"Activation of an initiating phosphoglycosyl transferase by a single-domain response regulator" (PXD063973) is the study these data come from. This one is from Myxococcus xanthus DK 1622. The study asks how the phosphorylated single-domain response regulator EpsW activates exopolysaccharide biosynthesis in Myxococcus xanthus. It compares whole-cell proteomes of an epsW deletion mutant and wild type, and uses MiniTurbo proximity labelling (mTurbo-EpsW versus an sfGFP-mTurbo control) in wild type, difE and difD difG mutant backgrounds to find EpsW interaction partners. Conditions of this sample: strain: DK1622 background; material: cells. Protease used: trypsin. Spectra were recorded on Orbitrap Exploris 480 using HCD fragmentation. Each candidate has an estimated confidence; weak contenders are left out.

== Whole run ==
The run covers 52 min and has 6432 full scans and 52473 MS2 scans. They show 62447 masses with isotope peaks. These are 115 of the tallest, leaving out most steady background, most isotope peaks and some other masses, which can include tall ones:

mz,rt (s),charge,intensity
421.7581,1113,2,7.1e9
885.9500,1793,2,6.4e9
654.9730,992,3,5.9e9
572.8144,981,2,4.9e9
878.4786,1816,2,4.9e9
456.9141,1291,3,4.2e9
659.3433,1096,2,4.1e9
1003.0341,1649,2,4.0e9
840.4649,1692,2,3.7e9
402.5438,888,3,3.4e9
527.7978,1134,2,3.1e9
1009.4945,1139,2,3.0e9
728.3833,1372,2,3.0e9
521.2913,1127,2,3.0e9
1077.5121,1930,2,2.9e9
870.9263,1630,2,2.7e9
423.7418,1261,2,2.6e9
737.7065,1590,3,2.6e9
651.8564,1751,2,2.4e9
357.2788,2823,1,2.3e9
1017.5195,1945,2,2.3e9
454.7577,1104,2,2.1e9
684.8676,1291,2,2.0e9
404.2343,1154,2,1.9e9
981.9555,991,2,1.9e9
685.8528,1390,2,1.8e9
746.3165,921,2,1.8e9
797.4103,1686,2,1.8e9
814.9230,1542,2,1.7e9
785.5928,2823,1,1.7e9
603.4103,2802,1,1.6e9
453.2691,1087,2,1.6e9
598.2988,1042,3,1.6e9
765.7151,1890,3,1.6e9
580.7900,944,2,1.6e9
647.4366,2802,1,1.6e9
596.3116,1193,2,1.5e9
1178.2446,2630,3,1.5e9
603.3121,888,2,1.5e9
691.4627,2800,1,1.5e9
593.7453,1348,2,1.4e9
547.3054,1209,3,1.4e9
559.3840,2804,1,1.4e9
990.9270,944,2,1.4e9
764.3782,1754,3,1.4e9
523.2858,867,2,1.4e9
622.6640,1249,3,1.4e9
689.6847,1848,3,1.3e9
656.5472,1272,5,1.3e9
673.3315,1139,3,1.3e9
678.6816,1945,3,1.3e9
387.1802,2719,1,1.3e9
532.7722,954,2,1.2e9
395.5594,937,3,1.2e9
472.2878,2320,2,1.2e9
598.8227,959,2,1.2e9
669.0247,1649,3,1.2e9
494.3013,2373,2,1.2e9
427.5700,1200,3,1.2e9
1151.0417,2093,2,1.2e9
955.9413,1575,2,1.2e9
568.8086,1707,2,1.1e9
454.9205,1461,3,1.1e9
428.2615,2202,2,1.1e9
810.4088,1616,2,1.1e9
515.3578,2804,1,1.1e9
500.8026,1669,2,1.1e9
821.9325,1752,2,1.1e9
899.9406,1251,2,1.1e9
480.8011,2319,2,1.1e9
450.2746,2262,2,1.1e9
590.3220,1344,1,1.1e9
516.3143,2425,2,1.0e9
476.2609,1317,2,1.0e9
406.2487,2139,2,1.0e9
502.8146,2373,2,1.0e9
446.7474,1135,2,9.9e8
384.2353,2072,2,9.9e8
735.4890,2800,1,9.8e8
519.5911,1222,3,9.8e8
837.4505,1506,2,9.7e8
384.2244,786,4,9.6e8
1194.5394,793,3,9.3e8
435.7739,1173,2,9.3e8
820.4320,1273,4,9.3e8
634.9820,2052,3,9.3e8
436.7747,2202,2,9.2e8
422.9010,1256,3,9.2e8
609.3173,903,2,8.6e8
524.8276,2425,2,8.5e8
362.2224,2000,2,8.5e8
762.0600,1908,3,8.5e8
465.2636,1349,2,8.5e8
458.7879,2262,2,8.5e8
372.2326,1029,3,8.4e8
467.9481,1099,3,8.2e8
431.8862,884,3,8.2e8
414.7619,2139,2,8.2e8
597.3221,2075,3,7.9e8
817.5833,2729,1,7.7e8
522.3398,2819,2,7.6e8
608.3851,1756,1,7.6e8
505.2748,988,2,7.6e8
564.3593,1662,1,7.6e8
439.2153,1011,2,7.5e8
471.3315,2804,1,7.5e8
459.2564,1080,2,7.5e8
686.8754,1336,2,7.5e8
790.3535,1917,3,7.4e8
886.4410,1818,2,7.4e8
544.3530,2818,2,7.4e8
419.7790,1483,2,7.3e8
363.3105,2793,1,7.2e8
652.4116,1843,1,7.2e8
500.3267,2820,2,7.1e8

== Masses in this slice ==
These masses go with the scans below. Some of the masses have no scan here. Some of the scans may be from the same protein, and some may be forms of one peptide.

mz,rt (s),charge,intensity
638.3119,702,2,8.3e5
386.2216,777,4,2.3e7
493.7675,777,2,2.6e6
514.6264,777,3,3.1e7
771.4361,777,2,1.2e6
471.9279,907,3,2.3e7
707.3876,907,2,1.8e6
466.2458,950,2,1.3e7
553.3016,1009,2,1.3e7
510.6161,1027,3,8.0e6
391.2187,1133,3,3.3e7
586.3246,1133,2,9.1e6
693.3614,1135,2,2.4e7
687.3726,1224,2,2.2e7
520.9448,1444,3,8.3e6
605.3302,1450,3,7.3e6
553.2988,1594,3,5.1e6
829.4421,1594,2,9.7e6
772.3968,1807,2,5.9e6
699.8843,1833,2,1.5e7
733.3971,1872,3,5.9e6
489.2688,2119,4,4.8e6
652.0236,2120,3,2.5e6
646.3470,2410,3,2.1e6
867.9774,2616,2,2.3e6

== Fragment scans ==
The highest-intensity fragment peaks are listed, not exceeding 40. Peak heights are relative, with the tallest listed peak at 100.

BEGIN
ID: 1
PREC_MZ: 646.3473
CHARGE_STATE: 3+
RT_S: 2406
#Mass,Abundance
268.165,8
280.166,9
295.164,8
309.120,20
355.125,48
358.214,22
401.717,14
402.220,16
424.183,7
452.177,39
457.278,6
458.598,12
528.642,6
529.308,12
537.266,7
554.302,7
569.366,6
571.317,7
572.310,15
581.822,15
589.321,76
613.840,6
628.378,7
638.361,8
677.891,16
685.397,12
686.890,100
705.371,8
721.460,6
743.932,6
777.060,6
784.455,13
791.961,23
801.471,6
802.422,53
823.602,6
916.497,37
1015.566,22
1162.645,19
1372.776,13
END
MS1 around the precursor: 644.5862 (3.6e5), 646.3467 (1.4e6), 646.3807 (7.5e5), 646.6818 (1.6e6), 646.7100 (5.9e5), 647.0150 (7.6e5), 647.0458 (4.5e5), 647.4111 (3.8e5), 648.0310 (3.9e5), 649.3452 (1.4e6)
Interpreted peaks: y5 589.32; y5(2+) 295.16; y7 801.47; y8 916.50; y9 1015.57; y10 1162.65; y10(2+) 581.82; y11(2+) 638.36; y12 1372.78; y12(2+) 686.89; y14(2+) 791.96; b4 355.13; b5 452.18; y7-17 784.46; y12-18(2+) 677.89; a5 424.18; int(PLF) 358.21; int(PLFV) 457.28; int(PLFVD) 572.31
Candidate sequences:
1. [Gln->pyro-Glu]-QGADPLPLFVDLVPHAHK	0.99

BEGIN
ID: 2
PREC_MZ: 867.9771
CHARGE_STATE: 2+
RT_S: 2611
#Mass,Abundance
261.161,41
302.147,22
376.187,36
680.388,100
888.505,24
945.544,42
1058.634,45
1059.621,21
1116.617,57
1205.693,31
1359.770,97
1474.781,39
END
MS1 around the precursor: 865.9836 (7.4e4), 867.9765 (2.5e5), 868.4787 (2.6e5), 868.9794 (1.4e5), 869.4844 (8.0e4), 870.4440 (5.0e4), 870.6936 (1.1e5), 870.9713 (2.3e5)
Interpreted peaks: y8 945.54; y9 1058.63; y10 1205.69; y12 1359.77; y12(2+) 680.39; y13 1474.78; b2 261.16; b3 376.19
Candidate sequences:
1. LFDPGFLQFVVLDPK	0.90

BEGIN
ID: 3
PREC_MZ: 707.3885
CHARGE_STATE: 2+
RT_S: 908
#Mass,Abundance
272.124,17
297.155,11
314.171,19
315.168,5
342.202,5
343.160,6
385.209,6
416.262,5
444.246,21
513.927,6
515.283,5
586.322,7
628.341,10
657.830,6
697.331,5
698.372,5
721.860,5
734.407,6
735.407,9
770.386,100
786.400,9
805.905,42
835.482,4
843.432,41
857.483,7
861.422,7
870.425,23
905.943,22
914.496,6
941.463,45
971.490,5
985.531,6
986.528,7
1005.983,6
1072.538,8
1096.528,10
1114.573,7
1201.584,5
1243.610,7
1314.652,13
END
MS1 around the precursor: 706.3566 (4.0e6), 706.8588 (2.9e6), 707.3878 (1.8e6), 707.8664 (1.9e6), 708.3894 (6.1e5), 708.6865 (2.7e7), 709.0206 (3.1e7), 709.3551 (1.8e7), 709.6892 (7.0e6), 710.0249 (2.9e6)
Interpreted peaks: y4 416.26; y6 628.34; y8 857.48; y9 986.53; b4 315.17; b4-18 297.16; b8-17(2+) 385.21; precursor-18(2+) 698.37
Candidate sequences:
1. AATALETKPDGLAR	0.90

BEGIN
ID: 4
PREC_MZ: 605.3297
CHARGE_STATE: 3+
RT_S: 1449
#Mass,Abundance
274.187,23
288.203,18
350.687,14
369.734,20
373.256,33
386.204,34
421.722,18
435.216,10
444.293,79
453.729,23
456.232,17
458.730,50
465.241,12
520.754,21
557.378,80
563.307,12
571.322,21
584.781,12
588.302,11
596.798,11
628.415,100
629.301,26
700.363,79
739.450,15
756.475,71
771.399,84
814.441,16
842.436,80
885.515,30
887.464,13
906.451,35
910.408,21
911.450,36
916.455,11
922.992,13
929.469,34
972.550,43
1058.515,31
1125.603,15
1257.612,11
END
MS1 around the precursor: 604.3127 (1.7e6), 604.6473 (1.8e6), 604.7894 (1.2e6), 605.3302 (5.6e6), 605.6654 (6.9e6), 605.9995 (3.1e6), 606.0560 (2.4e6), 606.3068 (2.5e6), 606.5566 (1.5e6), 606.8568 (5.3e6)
Interpreted peaks: y2 274.19; y3 373.26; y4 444.29; y5 557.38; y6 628.42; y7 756.48; y8 885.52; y9 972.55; b5 571.32; b6 700.36; b6(2+) 350.69; b7 771.40; b7(2+) 386.20; b8 842.44; b8(2+) 421.72; b9 929.47; b9(2+) 465.24; b10 1058.52; b12 1257.61; y7-17 739.45; b9-18(2+) 456.23; b10-18(2+) 520.75; b11-18(2+) 584.78; a8 814.44
Candidate sequences:
1. RLTEAEAASEQALAVVR	0.99

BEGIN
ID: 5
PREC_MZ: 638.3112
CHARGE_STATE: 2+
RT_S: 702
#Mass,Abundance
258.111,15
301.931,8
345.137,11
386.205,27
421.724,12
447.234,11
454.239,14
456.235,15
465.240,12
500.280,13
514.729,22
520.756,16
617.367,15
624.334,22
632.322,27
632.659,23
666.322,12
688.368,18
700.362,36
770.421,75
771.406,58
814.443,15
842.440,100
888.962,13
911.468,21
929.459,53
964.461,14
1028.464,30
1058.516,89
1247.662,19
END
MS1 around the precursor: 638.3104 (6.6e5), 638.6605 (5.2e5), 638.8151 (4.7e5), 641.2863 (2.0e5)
Against scan 4, this peptide measures about 538.36 Da lighter. The peaks in common include that scan's b6, b7, b7(2+), b8, b8(2+), b9(2+) and b10.
Interpreted peaks: b4 500.28; b6 700.36; b7 771.41; b7(2+) 386.21; b8 842.44; b8(2+) 421.72; b9(2+) 465.24; b10 1058.52; b9-18 911.47; b9-18(2+) 456.24; b10-18(2+) 520.76; a8 814.44; int(EQ) 258.11
Candidate sequences:
1. RLTEAEAASEQA	0.99

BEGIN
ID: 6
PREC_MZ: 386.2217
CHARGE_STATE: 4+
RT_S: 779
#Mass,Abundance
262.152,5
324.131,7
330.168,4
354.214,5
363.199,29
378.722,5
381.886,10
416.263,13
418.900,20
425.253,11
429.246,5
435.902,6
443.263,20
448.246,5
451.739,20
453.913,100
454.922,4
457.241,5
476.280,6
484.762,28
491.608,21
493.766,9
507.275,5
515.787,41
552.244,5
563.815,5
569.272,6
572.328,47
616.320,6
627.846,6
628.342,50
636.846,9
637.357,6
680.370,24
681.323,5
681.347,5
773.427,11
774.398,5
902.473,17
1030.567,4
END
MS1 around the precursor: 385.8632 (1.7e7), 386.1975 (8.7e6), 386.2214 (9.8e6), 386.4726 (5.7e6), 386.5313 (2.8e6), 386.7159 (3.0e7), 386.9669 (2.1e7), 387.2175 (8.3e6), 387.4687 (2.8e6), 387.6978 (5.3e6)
Compared with scan 3, this peptide measures about 128.10 Da heavier. The peaks in common include that scan's y4 and y6. Shifted by that mass: that scan's b4 to 443.26 (b5 here).
Interpreted peaks: y4 416.26; y6 628.34; y7(2+) 378.72; y8(2+) 429.25; y9(2+) 493.77; y13(3+) 448.25; b5 443.26; b11(2+) 563.82; y9-18(2+) 484.76; y12-17(2+) 627.85; b4-18 354.21; b5-18 425.25
Candidate sequences:
1. KAATALETKPDGLAR	0.99
Probably mixed in: GHEIDQLTSR, charge 3, m/z 385.86; its peaks: y2 262.15; b3 324.13; y3 363.20; y4 476.28; b5 552.24

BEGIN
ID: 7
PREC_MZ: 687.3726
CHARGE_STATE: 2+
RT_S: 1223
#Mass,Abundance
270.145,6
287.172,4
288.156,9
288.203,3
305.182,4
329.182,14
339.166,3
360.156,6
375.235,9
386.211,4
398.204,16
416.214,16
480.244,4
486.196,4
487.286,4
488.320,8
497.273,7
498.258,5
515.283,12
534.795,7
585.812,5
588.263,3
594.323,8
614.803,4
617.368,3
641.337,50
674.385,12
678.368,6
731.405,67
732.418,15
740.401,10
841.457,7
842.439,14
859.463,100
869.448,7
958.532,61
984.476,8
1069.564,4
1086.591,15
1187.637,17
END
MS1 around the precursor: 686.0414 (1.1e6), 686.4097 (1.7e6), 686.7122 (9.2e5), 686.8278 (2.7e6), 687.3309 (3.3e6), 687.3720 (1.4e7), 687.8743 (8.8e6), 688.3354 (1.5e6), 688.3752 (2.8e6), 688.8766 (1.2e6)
Interpreted peaks: y2 288.20; y3 375.24; y4 488.32; y5 617.37; y6 674.39; y7 731.41; y8 859.46; y9 958.53; y10 1086.59; y11 1187.64; y11(2+) 594.32; b3 288.16; b4 416.21; b5 515.28; y6-17(2+) 329.18; y8-18 841.46; y8-17 842.44; y10-17 1069.56; y10-18(2+) 534.80; y11-17(2+) 585.81; b3-18 270.15; b4-18 398.20; b5-18 497.27; b5-17 498.26; a5 487.29; precursor-18(2+) 678.37
Candidate sequences:
1. SVTQVQGGELSLR	0.99
Probably mixed in: SGPFDEVPASPNR, charge 2, m/z 686.83; its peaks: y6 641.34; y7 740.40; y8 869.45; y9 984.48

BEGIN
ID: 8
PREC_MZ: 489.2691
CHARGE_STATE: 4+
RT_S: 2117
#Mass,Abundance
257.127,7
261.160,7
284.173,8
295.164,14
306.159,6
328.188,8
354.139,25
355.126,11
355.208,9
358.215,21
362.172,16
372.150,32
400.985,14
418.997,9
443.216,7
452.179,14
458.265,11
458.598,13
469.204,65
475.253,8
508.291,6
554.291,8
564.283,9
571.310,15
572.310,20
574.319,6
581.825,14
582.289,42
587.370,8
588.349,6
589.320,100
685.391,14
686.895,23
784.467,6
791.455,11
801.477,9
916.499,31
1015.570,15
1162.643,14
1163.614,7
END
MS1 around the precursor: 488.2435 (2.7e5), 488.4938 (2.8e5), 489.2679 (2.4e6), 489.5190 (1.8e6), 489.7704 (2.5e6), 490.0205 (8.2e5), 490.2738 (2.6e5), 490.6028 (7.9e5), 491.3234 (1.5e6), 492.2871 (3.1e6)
Compared with scan 1, the neutral mass is about 17.03 Da heavier. Shared peaks include scan 1's y5, y5(2+), y7, y8, y9, y10, y10(2+) and y12(2+). Shifted by that mass: that scan's b4 to 372.15, b5 to 469.20.
Interpreted peaks: y2 284.17; y3 355.21; y5 589.32; y5(2+) 295.16; y7 801.48; y8 916.50; y9 1015.57; y9(2+) 508.29; y10 1162.64; y10(2+) 581.83; y12(2+) 686.90; y12(3+) 458.27; b3 257.13; b4 372.15; b5 469.20; b6 582.29; b4-18 354.14; b4-17 355.13; b5-17 452.18; b6-18 564.28; a6 554.29; int(LF) 261.16; int(PHA) 306.16; int(VDL) 328.19; int(PLF) 358.22; int(FVD) 362.17; int(PHAH) 443.22; int(LFVD) 475.25; int(PLFVD) 572.31; int(PLFVDL) 685.39; y12(3+)+i 458.60
Candidate sequences:
1. QGADPLPLFVDLVPHAHK	0.99

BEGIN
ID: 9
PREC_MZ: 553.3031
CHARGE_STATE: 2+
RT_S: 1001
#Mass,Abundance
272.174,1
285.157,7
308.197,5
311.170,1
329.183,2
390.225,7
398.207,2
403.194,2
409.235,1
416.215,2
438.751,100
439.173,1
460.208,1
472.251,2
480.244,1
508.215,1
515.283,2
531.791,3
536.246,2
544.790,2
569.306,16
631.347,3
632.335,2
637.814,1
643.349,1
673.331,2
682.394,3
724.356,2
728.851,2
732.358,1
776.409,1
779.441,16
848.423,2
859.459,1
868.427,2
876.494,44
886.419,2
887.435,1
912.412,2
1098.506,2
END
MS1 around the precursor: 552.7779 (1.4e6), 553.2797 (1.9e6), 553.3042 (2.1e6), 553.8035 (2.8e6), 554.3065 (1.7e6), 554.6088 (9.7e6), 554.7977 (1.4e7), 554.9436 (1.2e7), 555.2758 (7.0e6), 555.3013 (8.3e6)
Interpreted peaks: y4 472.25; y5 569.31; y5(2+) 285.16; y6 682.39; y7 779.44; y7(2+) 390.23; y8 876.49; y8(2+) 438.75; precursor-17(2+) 544.79; int(PPL) 308.20; int(PPLPPE) 631.35
Candidate sequences:
1. TQPPLPPEAR	0.99

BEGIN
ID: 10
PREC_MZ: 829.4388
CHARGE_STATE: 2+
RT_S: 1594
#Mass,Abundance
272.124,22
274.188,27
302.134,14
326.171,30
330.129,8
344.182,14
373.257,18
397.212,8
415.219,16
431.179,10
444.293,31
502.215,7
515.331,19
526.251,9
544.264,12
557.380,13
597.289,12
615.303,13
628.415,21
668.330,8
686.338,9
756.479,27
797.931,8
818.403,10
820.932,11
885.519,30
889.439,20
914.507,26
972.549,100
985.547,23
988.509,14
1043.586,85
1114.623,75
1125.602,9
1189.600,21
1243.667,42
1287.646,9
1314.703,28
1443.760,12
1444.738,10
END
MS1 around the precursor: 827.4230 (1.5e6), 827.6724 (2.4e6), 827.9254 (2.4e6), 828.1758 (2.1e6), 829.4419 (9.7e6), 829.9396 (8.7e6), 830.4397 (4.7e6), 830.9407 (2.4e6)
Against scan 4, the neutral mass is about 156.10 Da lighter. Recurring here: scan 4's y2, y3, y4, y5, y6, y7, y8 and y9. Moved by the same mass: that scan's b5 to 415.22 (b4 here), b6 to 544.26 (b5 here), b7 to 615.30 (b6 here), b8 to 686.34 (b7 here).
Interpreted peaks: y2 274.19; y3 373.26; y4 444.29; y5 557.38; y6 628.42; y7 756.48; y8 885.52; y9 972.55; y10 1043.59; y11 1114.62; y12 1243.67; y13 1314.70; b3 344.18; b4 415.22; b5 544.26; b6 615.30; b7 686.34; b3-18 326.17; b4-18 397.21; b5-18 526.25; b6-18 597.29; b7-18 668.33; precursor-17(2+) 820.93; int(AEA) 272.12; int(TEA) 302.13; int(EAE) 330.13; int(TEAE) 431.18
Candidate sequences:
1. LTEAEAASEQALAVVR	0.99
Probably mixed in: LLDQGM[Oxidation]AGDNIGALVR, charge 2, m/z 829.93; its peaks: y5 515.33; y9 914.51; y10 985.55; y12 1189.60

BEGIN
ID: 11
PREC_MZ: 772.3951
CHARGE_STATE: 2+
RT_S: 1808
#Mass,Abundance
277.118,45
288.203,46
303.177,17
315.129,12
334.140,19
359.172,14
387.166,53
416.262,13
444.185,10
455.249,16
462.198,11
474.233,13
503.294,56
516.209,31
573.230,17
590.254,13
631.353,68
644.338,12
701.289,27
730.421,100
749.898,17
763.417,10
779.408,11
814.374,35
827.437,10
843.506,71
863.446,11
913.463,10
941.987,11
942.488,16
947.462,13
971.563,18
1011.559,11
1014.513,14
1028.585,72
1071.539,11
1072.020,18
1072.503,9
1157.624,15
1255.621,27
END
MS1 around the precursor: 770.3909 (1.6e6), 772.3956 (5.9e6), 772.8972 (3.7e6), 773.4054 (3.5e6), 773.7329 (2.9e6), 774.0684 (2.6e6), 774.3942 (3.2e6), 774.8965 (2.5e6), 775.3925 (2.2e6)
Interpreted peaks: y2 303.18; y3 416.26; y4 503.29; y5 631.35; y6 730.42; y7 843.51; y8 971.56; y9 1028.59; y10 1157.62; b3 387.17; b4 516.21; b5 573.23; b6 701.29; b7 814.37; y9-17 1011.56; y11-17(2+) 644.34; a3 359.17; int(FE) 277.12; int(EGQ) 315.13; int(FEG) 334.14; int(QFEG) 462.20
Candidate sequences:
1. [Gln->pyro-Glu]-QQFEGQIVQSLQR	0.99

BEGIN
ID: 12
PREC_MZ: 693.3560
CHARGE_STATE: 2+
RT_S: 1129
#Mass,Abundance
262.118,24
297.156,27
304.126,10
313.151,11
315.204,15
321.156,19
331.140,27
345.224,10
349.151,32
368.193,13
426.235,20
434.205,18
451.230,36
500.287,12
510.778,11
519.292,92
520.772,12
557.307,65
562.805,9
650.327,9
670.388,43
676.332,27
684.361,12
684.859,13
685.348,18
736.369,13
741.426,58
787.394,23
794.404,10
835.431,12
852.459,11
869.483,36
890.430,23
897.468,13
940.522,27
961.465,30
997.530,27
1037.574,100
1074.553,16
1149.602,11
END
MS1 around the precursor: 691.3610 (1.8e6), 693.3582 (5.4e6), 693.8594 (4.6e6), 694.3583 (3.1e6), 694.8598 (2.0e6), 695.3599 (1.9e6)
Interpreted peaks: y3 315.20; y5 500.29; y6 557.31; y7 670.39; y8 741.43; y9 869.48; y10 940.52; y11 1037.57; y11(2+) 519.29; y12(2+) 562.81; b3 262.12; b4 349.15; y4-17 426.24; y9-17 852.46; y11-17(2+) 510.78; b4-18 331.14; a4 321.16; precursor-18(2+) 684.36; int(PAQ) 297.16; int(GSPA) 313.15; int(PAQA) 368.19; precursor-18(2+)+i 684.86
Candidate sequences:
1. FGGSPAQALGGQAPK	0.90

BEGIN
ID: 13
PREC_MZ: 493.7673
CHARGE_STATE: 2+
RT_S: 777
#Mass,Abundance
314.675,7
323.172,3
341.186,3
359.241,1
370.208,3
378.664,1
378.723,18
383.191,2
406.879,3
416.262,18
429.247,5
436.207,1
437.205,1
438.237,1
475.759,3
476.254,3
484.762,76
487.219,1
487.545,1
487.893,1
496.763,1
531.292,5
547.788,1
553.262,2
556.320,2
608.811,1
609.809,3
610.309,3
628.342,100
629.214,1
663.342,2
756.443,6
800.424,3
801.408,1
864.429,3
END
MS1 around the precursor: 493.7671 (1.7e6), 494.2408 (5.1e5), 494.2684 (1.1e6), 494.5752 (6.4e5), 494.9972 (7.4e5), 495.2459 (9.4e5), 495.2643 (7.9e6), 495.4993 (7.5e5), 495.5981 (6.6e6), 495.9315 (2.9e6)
Relative to scan 6, the neutral mass is about 555.34 Da lighter. The two peak together, so the shorter may have broken off the longer in the ion source. Shared peaks include that scan's y4, y6, y7(2+) and y8(2+).
Interpreted peaks: y3 359.24; y4 416.26; y5 531.29; y6 628.34; y6(2+) 314.68; y7 756.44; y7(2+) 378.72; y8(2+) 429.25; y7-17(2+) 370.21; b3-18 341.19; b4-18 438.24; b5-18 553.26; precursor-18(2+) 484.76; int(PDGL) 383.19
Candidate sequences:
1. ETKPDGLAR	0.99

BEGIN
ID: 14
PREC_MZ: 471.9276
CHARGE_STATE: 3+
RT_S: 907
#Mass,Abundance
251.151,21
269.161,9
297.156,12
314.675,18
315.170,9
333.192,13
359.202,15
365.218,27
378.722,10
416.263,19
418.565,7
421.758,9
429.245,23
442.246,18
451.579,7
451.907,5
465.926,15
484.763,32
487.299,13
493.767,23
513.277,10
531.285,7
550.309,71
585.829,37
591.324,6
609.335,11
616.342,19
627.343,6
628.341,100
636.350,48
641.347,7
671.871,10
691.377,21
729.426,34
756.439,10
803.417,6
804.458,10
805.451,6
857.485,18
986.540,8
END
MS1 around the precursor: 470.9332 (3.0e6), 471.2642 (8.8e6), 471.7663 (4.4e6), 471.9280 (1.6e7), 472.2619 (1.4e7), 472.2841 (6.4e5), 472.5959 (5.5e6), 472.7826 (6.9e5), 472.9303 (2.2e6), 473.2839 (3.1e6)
The same neutral mass as scan 3, at another charge and at about the same time. Shared peaks include scan 3's b4, y4, y6 and y8.
Interpreted peaks: y4 416.26; y5 531.29; y6 628.34; y6(2+) 314.68; y7 756.44; y7(2+) 378.72; y8 857.49; y8(2+) 429.25; y9(2+) 493.77; y10(2+) 550.31; y11(2+) 585.83; y12(2+) 636.35; y13(2+) 671.87; b4 315.17; b9(2+) 442.25; y5-18 513.28; y9-18(2+) 484.76; y12-18(2+) 627.34; b4-18 297.16; precursor-18(3+) 465.93
Candidate sequences:
1. AATALETKPDGLAR	0.99

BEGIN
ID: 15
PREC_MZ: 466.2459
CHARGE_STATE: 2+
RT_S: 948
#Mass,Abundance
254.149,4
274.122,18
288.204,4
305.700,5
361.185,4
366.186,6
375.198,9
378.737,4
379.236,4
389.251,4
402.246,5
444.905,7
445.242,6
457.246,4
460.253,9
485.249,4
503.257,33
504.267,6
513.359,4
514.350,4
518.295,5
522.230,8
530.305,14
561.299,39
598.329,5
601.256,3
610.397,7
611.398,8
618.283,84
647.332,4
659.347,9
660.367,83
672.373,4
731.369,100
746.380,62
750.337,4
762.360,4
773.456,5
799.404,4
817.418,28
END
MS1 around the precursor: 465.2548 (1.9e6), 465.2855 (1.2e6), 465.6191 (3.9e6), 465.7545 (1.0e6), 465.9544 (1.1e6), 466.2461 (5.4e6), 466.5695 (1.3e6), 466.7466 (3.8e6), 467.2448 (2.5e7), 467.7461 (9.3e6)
Interpreted peaks: y3 375.20; y4 503.26; y5 618.28; y6 731.37; y6(2+) 366.19; y4-18 485.25; y5-17 601.26; precursor-18(2+) 457.25
Candidate sequences:
1. SLIDQAER	0.99
Probably mixed in: C[Carbamidomethyl]IVTVEGR, charge 2, m/z 467.25; its peaks: b2 274.12; y3 361.19; y4 460.25; y5 561.30; y6 660.37

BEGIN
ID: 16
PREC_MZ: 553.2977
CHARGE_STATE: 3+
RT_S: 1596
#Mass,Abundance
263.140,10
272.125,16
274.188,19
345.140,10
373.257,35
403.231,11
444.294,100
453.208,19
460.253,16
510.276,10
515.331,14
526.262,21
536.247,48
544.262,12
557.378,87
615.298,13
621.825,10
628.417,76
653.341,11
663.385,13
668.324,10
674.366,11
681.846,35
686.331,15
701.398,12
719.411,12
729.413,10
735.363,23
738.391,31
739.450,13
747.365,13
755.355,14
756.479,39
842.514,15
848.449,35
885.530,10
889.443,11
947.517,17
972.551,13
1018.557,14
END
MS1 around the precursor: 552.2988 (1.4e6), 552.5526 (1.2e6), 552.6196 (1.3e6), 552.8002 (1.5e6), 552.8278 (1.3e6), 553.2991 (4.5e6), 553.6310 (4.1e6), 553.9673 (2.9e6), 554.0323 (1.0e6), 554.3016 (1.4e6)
Same neutral mass as scan 10, in a different charge state and at about the same time. The peaks in common include scan 10's b7, y2, y3, y4, y5, y6, y7 and y9.
Interpreted peaks: y2 274.19; y3 373.26; y4 444.29; y5 557.38; y6 628.42; y7 756.48; y9 972.55; b5 544.26; b6 615.30; b7 686.33; y7-17 739.45; b7-18 668.32; b8-18 755.36; int(AEA) 272.13; int(SEQ) 345.14
Candidate sequences:
1. LTEAEAASEQALAVVR	0.99

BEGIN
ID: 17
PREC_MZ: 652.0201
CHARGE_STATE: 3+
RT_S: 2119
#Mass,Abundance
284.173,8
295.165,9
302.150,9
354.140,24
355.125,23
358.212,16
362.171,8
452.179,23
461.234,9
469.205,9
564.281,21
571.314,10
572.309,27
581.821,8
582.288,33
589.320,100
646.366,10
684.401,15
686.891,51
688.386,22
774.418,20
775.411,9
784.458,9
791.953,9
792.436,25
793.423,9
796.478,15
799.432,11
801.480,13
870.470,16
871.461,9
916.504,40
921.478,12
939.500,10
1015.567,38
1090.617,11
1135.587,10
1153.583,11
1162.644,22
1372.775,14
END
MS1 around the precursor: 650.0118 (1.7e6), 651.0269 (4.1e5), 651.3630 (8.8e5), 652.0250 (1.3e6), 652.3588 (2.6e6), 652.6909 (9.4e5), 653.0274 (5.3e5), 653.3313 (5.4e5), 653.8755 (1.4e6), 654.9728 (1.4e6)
The same neutral mass as scan 8, at another charge and at about the same time. Shared peaks include scan 8's y5, y5(2+), y7, y8, y9, y10, y10(2+) and y12(2+).
Interpreted peaks: y2 284.17; y5 589.32; y5(2+) 295.17; y6 688.39; y7 801.48; y8 916.50; y9 1015.57; y10 1162.64; y10(2+) 581.82; y12 1372.78; y12(2+) 686.89; y14(2+) 791.95; b5 469.21; b6 582.29; b8 792.44; b9 939.50; b11 1153.58; y7-17 784.46; b4-18 354.14; b4-17 355.13; b5-17 452.18; b6-18 564.28; b8-18 774.42; b8-17 775.41; b9-18 921.48; b11-18 1135.59; int(PLF) 358.21; int(FVD) 362.17; int(PLFVD) 572.31
Candidate sequences:
1. QGADPLPLFVDLVPHAHK	0.99

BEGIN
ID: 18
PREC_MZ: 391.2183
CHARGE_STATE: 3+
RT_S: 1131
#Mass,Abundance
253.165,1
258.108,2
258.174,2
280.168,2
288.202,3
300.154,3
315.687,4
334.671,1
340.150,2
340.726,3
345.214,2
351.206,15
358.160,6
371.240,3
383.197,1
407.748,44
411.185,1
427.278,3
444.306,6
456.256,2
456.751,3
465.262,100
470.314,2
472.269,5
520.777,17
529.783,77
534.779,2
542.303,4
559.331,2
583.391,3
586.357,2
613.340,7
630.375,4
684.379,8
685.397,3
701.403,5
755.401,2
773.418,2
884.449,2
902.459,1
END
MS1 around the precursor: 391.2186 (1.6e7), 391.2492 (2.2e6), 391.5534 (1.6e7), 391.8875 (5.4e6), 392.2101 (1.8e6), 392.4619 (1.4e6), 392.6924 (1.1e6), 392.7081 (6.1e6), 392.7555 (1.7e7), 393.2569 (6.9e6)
Interpreted peaks: y3 444.31; y4 559.33; y4(2+) 280.17; y5(2+) 315.69; y6 701.40; y6(2+) 351.21; y7(2+) 407.75; y8(2+) 465.26; y9(2+) 529.78; b3 358.16; y3-17 427.28; y4-17 542.30; y5-17 613.34; y6-17 684.38; y8-18(2+) 456.26; y8-17(2+) 456.75; y9-18(2+) 520.78; b3-18 340.15; int(AAD) 258.11; int(DLA) 300.15
Candidate sequences:
1. LEDLAADIRR	0.99

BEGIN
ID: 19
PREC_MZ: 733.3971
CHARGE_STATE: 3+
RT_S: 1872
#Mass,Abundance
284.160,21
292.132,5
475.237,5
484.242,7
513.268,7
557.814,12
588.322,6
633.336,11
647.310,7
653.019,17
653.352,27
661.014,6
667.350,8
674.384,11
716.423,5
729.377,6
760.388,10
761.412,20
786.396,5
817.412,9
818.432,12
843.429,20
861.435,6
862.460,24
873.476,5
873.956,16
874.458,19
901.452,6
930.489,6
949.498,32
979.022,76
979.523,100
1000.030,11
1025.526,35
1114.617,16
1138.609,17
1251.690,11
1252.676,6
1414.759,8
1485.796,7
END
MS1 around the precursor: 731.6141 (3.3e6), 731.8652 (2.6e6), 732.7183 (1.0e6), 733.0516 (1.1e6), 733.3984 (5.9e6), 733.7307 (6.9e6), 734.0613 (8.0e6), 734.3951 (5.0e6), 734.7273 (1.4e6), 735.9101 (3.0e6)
Interpreted peaks: y7 818.43; y10 1114.62; y10(2+) 557.81; y14(2+) 817.41; y15(2+) 873.96; y16(2+) 930.49; y17(2+) 979.02; y17(3+) 653.02; b11 1252.68; y17(3+)+i 653.35; y15(2+)+i 874.46; y17(2+)+i 979.52
Candidate sequences:
1. IQPLLEQFDPAKTAETLQR	0.90
Probably mixed in: VTTPDSLAYLIYTSGSTGKPK, charge 3, m/z 733.72; its peaks: y7 674.38; y8 761.41; y9 862.46; y10 1025.53; y11 1138.61; y12 1251.69; y13 1414.76; y14 1485.80

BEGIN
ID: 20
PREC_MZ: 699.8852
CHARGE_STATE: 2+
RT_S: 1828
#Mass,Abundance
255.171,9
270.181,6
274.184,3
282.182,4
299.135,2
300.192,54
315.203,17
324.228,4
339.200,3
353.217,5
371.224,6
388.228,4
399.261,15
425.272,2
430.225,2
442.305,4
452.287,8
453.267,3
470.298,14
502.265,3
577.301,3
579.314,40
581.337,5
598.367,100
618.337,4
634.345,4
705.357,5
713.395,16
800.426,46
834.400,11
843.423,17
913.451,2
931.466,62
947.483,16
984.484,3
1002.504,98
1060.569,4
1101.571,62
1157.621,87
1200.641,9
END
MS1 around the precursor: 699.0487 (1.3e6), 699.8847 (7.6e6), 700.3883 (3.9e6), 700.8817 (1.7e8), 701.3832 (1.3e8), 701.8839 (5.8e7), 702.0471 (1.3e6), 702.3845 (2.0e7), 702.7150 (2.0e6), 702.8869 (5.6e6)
Interpreted peaks: y3 315.20; y4 430.23; y5 577.30; y6 705.36; y7 834.40; y8 947.48; y9 1060.57; y10 1157.62; y10(2+) 579.31; b3 339.20; b4 452.29; int(PLL) 324.23
Candidate sequences:
1. IQPLLEQFDPAK	0.99
Probably mixed in: SLVVAMSDPLNVR, charge 2, m/z 700.88; its peaks: b3 300.19; y3 388.23; b4 399.26; b5 470.30; y5 598.37; y6 713.40; y7 800.43; y8 931.47; y9 1002.50; y10 1101.57; y11 1200.64

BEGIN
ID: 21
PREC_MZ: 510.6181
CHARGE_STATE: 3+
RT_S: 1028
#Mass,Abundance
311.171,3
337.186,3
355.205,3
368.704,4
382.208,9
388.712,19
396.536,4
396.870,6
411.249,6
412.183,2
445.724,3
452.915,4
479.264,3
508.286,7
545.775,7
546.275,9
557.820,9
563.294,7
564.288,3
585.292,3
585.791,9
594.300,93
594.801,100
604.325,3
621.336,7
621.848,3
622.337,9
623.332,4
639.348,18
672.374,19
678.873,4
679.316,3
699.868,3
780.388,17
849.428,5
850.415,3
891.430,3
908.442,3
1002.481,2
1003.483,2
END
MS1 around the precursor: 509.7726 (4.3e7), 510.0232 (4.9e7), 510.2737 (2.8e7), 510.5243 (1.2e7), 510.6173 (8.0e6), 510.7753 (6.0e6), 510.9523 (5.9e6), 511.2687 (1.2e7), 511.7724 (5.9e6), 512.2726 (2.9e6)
Interpreted peaks: y9(2+) 508.29; y10(2+) 557.82; y11(2+) 621.85; y12(2+) 672.37
Candidate sequences:
1. SVTQVQGGELSLRR	0.90

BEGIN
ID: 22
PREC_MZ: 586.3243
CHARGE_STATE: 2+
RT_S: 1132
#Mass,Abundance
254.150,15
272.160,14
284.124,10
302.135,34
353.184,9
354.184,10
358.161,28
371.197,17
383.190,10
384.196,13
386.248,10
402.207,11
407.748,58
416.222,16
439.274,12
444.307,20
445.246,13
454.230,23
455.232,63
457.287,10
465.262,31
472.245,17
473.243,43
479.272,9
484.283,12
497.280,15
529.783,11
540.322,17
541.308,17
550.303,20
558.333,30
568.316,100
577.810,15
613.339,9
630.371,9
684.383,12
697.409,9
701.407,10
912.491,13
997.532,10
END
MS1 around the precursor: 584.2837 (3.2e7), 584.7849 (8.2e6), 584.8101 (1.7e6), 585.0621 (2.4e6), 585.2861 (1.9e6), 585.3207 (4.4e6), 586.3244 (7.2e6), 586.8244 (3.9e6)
The same neutral mass as scan 18, in a different charge state and at about the same time. Recurring here: that scan's b3, y3, y6, y7(2+), y8(2+) and y9(2+).
Interpreted peaks: y3 444.31; y5 630.37; y6 701.41; y7(2+) 407.75; y8(2+) 465.26; y9(2+) 529.78; b3 358.16; b9 997.53; y5-17 613.34; y6-17 684.38; y8-17 912.49; precursor-17(2+) 577.81
Candidate sequences:
1. LEDLAADIRR	0.99

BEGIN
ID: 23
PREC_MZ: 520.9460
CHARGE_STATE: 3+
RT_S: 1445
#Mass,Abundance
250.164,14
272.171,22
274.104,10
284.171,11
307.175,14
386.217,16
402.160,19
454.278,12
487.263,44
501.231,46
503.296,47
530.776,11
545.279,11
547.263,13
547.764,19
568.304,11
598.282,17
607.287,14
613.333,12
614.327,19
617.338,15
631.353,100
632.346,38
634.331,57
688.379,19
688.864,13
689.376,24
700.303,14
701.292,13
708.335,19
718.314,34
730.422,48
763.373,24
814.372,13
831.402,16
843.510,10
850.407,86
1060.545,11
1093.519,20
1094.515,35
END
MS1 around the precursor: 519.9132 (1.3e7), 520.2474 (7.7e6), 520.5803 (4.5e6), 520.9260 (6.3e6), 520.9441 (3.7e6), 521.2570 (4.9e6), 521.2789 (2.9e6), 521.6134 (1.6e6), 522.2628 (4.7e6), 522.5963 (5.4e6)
Against scan 11, this peptide measures about 17.04 Da heavier. Shared peaks include scan 11's y4, y5, y6 and y7. Shifted by that mass: that scan's b6 to 718.31, b7 to 831.40.
Interpreted peaks: y4 503.30; y5 631.35; y6 730.42; y7 843.51; b6 718.31; b7 831.40; y5-17 614.33; y5-18(2+) 307.18; b6-18 700.30; b6-17 701.29; b7-17 814.37
Candidate sequences:
1. QQFEGQIVQSLQR	0.90
Probably mixed in: SEGQVPISEFTNPR, charge 3, m/z 520.92; its peaks: y2 272.17; b3 274.10; y3 386.22; b4 402.16; y4 487.26; b5 501.23; b6 598.28; y5 634.33; y6 763.37; y7 850.41; y9 1060.55

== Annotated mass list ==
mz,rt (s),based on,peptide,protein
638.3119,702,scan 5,RLTEAEAASEQA,Uncharacterized protein (Q1D4R8)
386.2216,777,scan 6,KAATALETKPDGLAR,Uncharacterized protein (Q1D4R8)
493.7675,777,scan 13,ETKPDGLAR,Uncharacterized protein (Q1D4R8)
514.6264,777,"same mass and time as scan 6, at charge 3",KAATALETKPDGLAR,Uncharacterized protein (Q1D4R8)
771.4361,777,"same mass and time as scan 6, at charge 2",KAATALETKPDGLAR,Uncharacterized protein (Q1D4R8)
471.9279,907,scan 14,AATALETKPDGLAR,Uncharacterized protein (Q1D4R8)
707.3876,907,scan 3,AATALETKPDGLAR,Uncharacterized protein (Q1D4R8)
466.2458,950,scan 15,SLIDQAER,Uncharacterized protein (Q1D4R8)
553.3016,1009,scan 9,TQPPLPPEAR,Uncharacterized protein (Q1D4R8)
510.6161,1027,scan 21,SVTQVQGGELSLRR,Uncharacterized protein (Q1D4R8)
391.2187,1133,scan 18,LEDLAADIRR,Uncharacterized protein (Q1D4R8)
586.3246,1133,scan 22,LEDLAADIRR,Uncharacterized protein (Q1D4R8)
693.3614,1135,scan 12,FGGSPAQALGGQAPK,Uncharacterized protein (Q1D4R8)
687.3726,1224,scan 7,SVTQVQGGELSLR,Uncharacterized protein (Q1D4R8)
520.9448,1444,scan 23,QQFEGQIVQSLQR,Uncharacterized protein (Q1D4R8)
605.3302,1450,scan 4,RLTEAEAASEQALAVVR,Uncharacterized protein (Q1D4R8)
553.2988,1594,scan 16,LTEAEAASEQALAVVR,Uncharacterized protein (Q1D4R8)
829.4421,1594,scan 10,LTEAEAASEQALAVVR,Uncharacterized protein (Q1D4R8)
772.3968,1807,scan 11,[Gln->pyro-Glu]-QQFEGQIVQSLQR,Uncharacterized protein (Q1D4R8)
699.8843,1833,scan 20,IQPLLEQFDPAK,Uncharacterized protein (Q1D4R8)
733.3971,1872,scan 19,IQPLLEQFDPAKTAETLQR,Uncharacterized protein (Q1D4R8)
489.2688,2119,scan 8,QGADPLPLFVDLVPHAHK,Uncharacterized protein (Q1D4R8)
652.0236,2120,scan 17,QGADPLPLFVDLVPHAHK,Uncharacterized protein (Q1D4R8)
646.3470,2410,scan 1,[Gln->pyro-Glu]-QGADPLPLFVDLVPHAHK,Uncharacterized protein (Q1D4R8)
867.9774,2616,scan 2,LFDPGFLQFVVLDPK,Uncharacterized protein (Q1D4R8)

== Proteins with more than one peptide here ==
- Scans 1, 2, 3, 4, 5, 6, 7, 8, 9, 10, 11, 12, 13, 14, 15, 16, 17, 18, 19, 20, 21, 22 and 23: 17 peptides of Uncharacterized protein (MXAN_4180, Q1D4R8). These scans cover residues 178-187, 194-208, 217-246, 255-277, 283-290, 345-362, 400-418 and 454-483 of its 494 residues.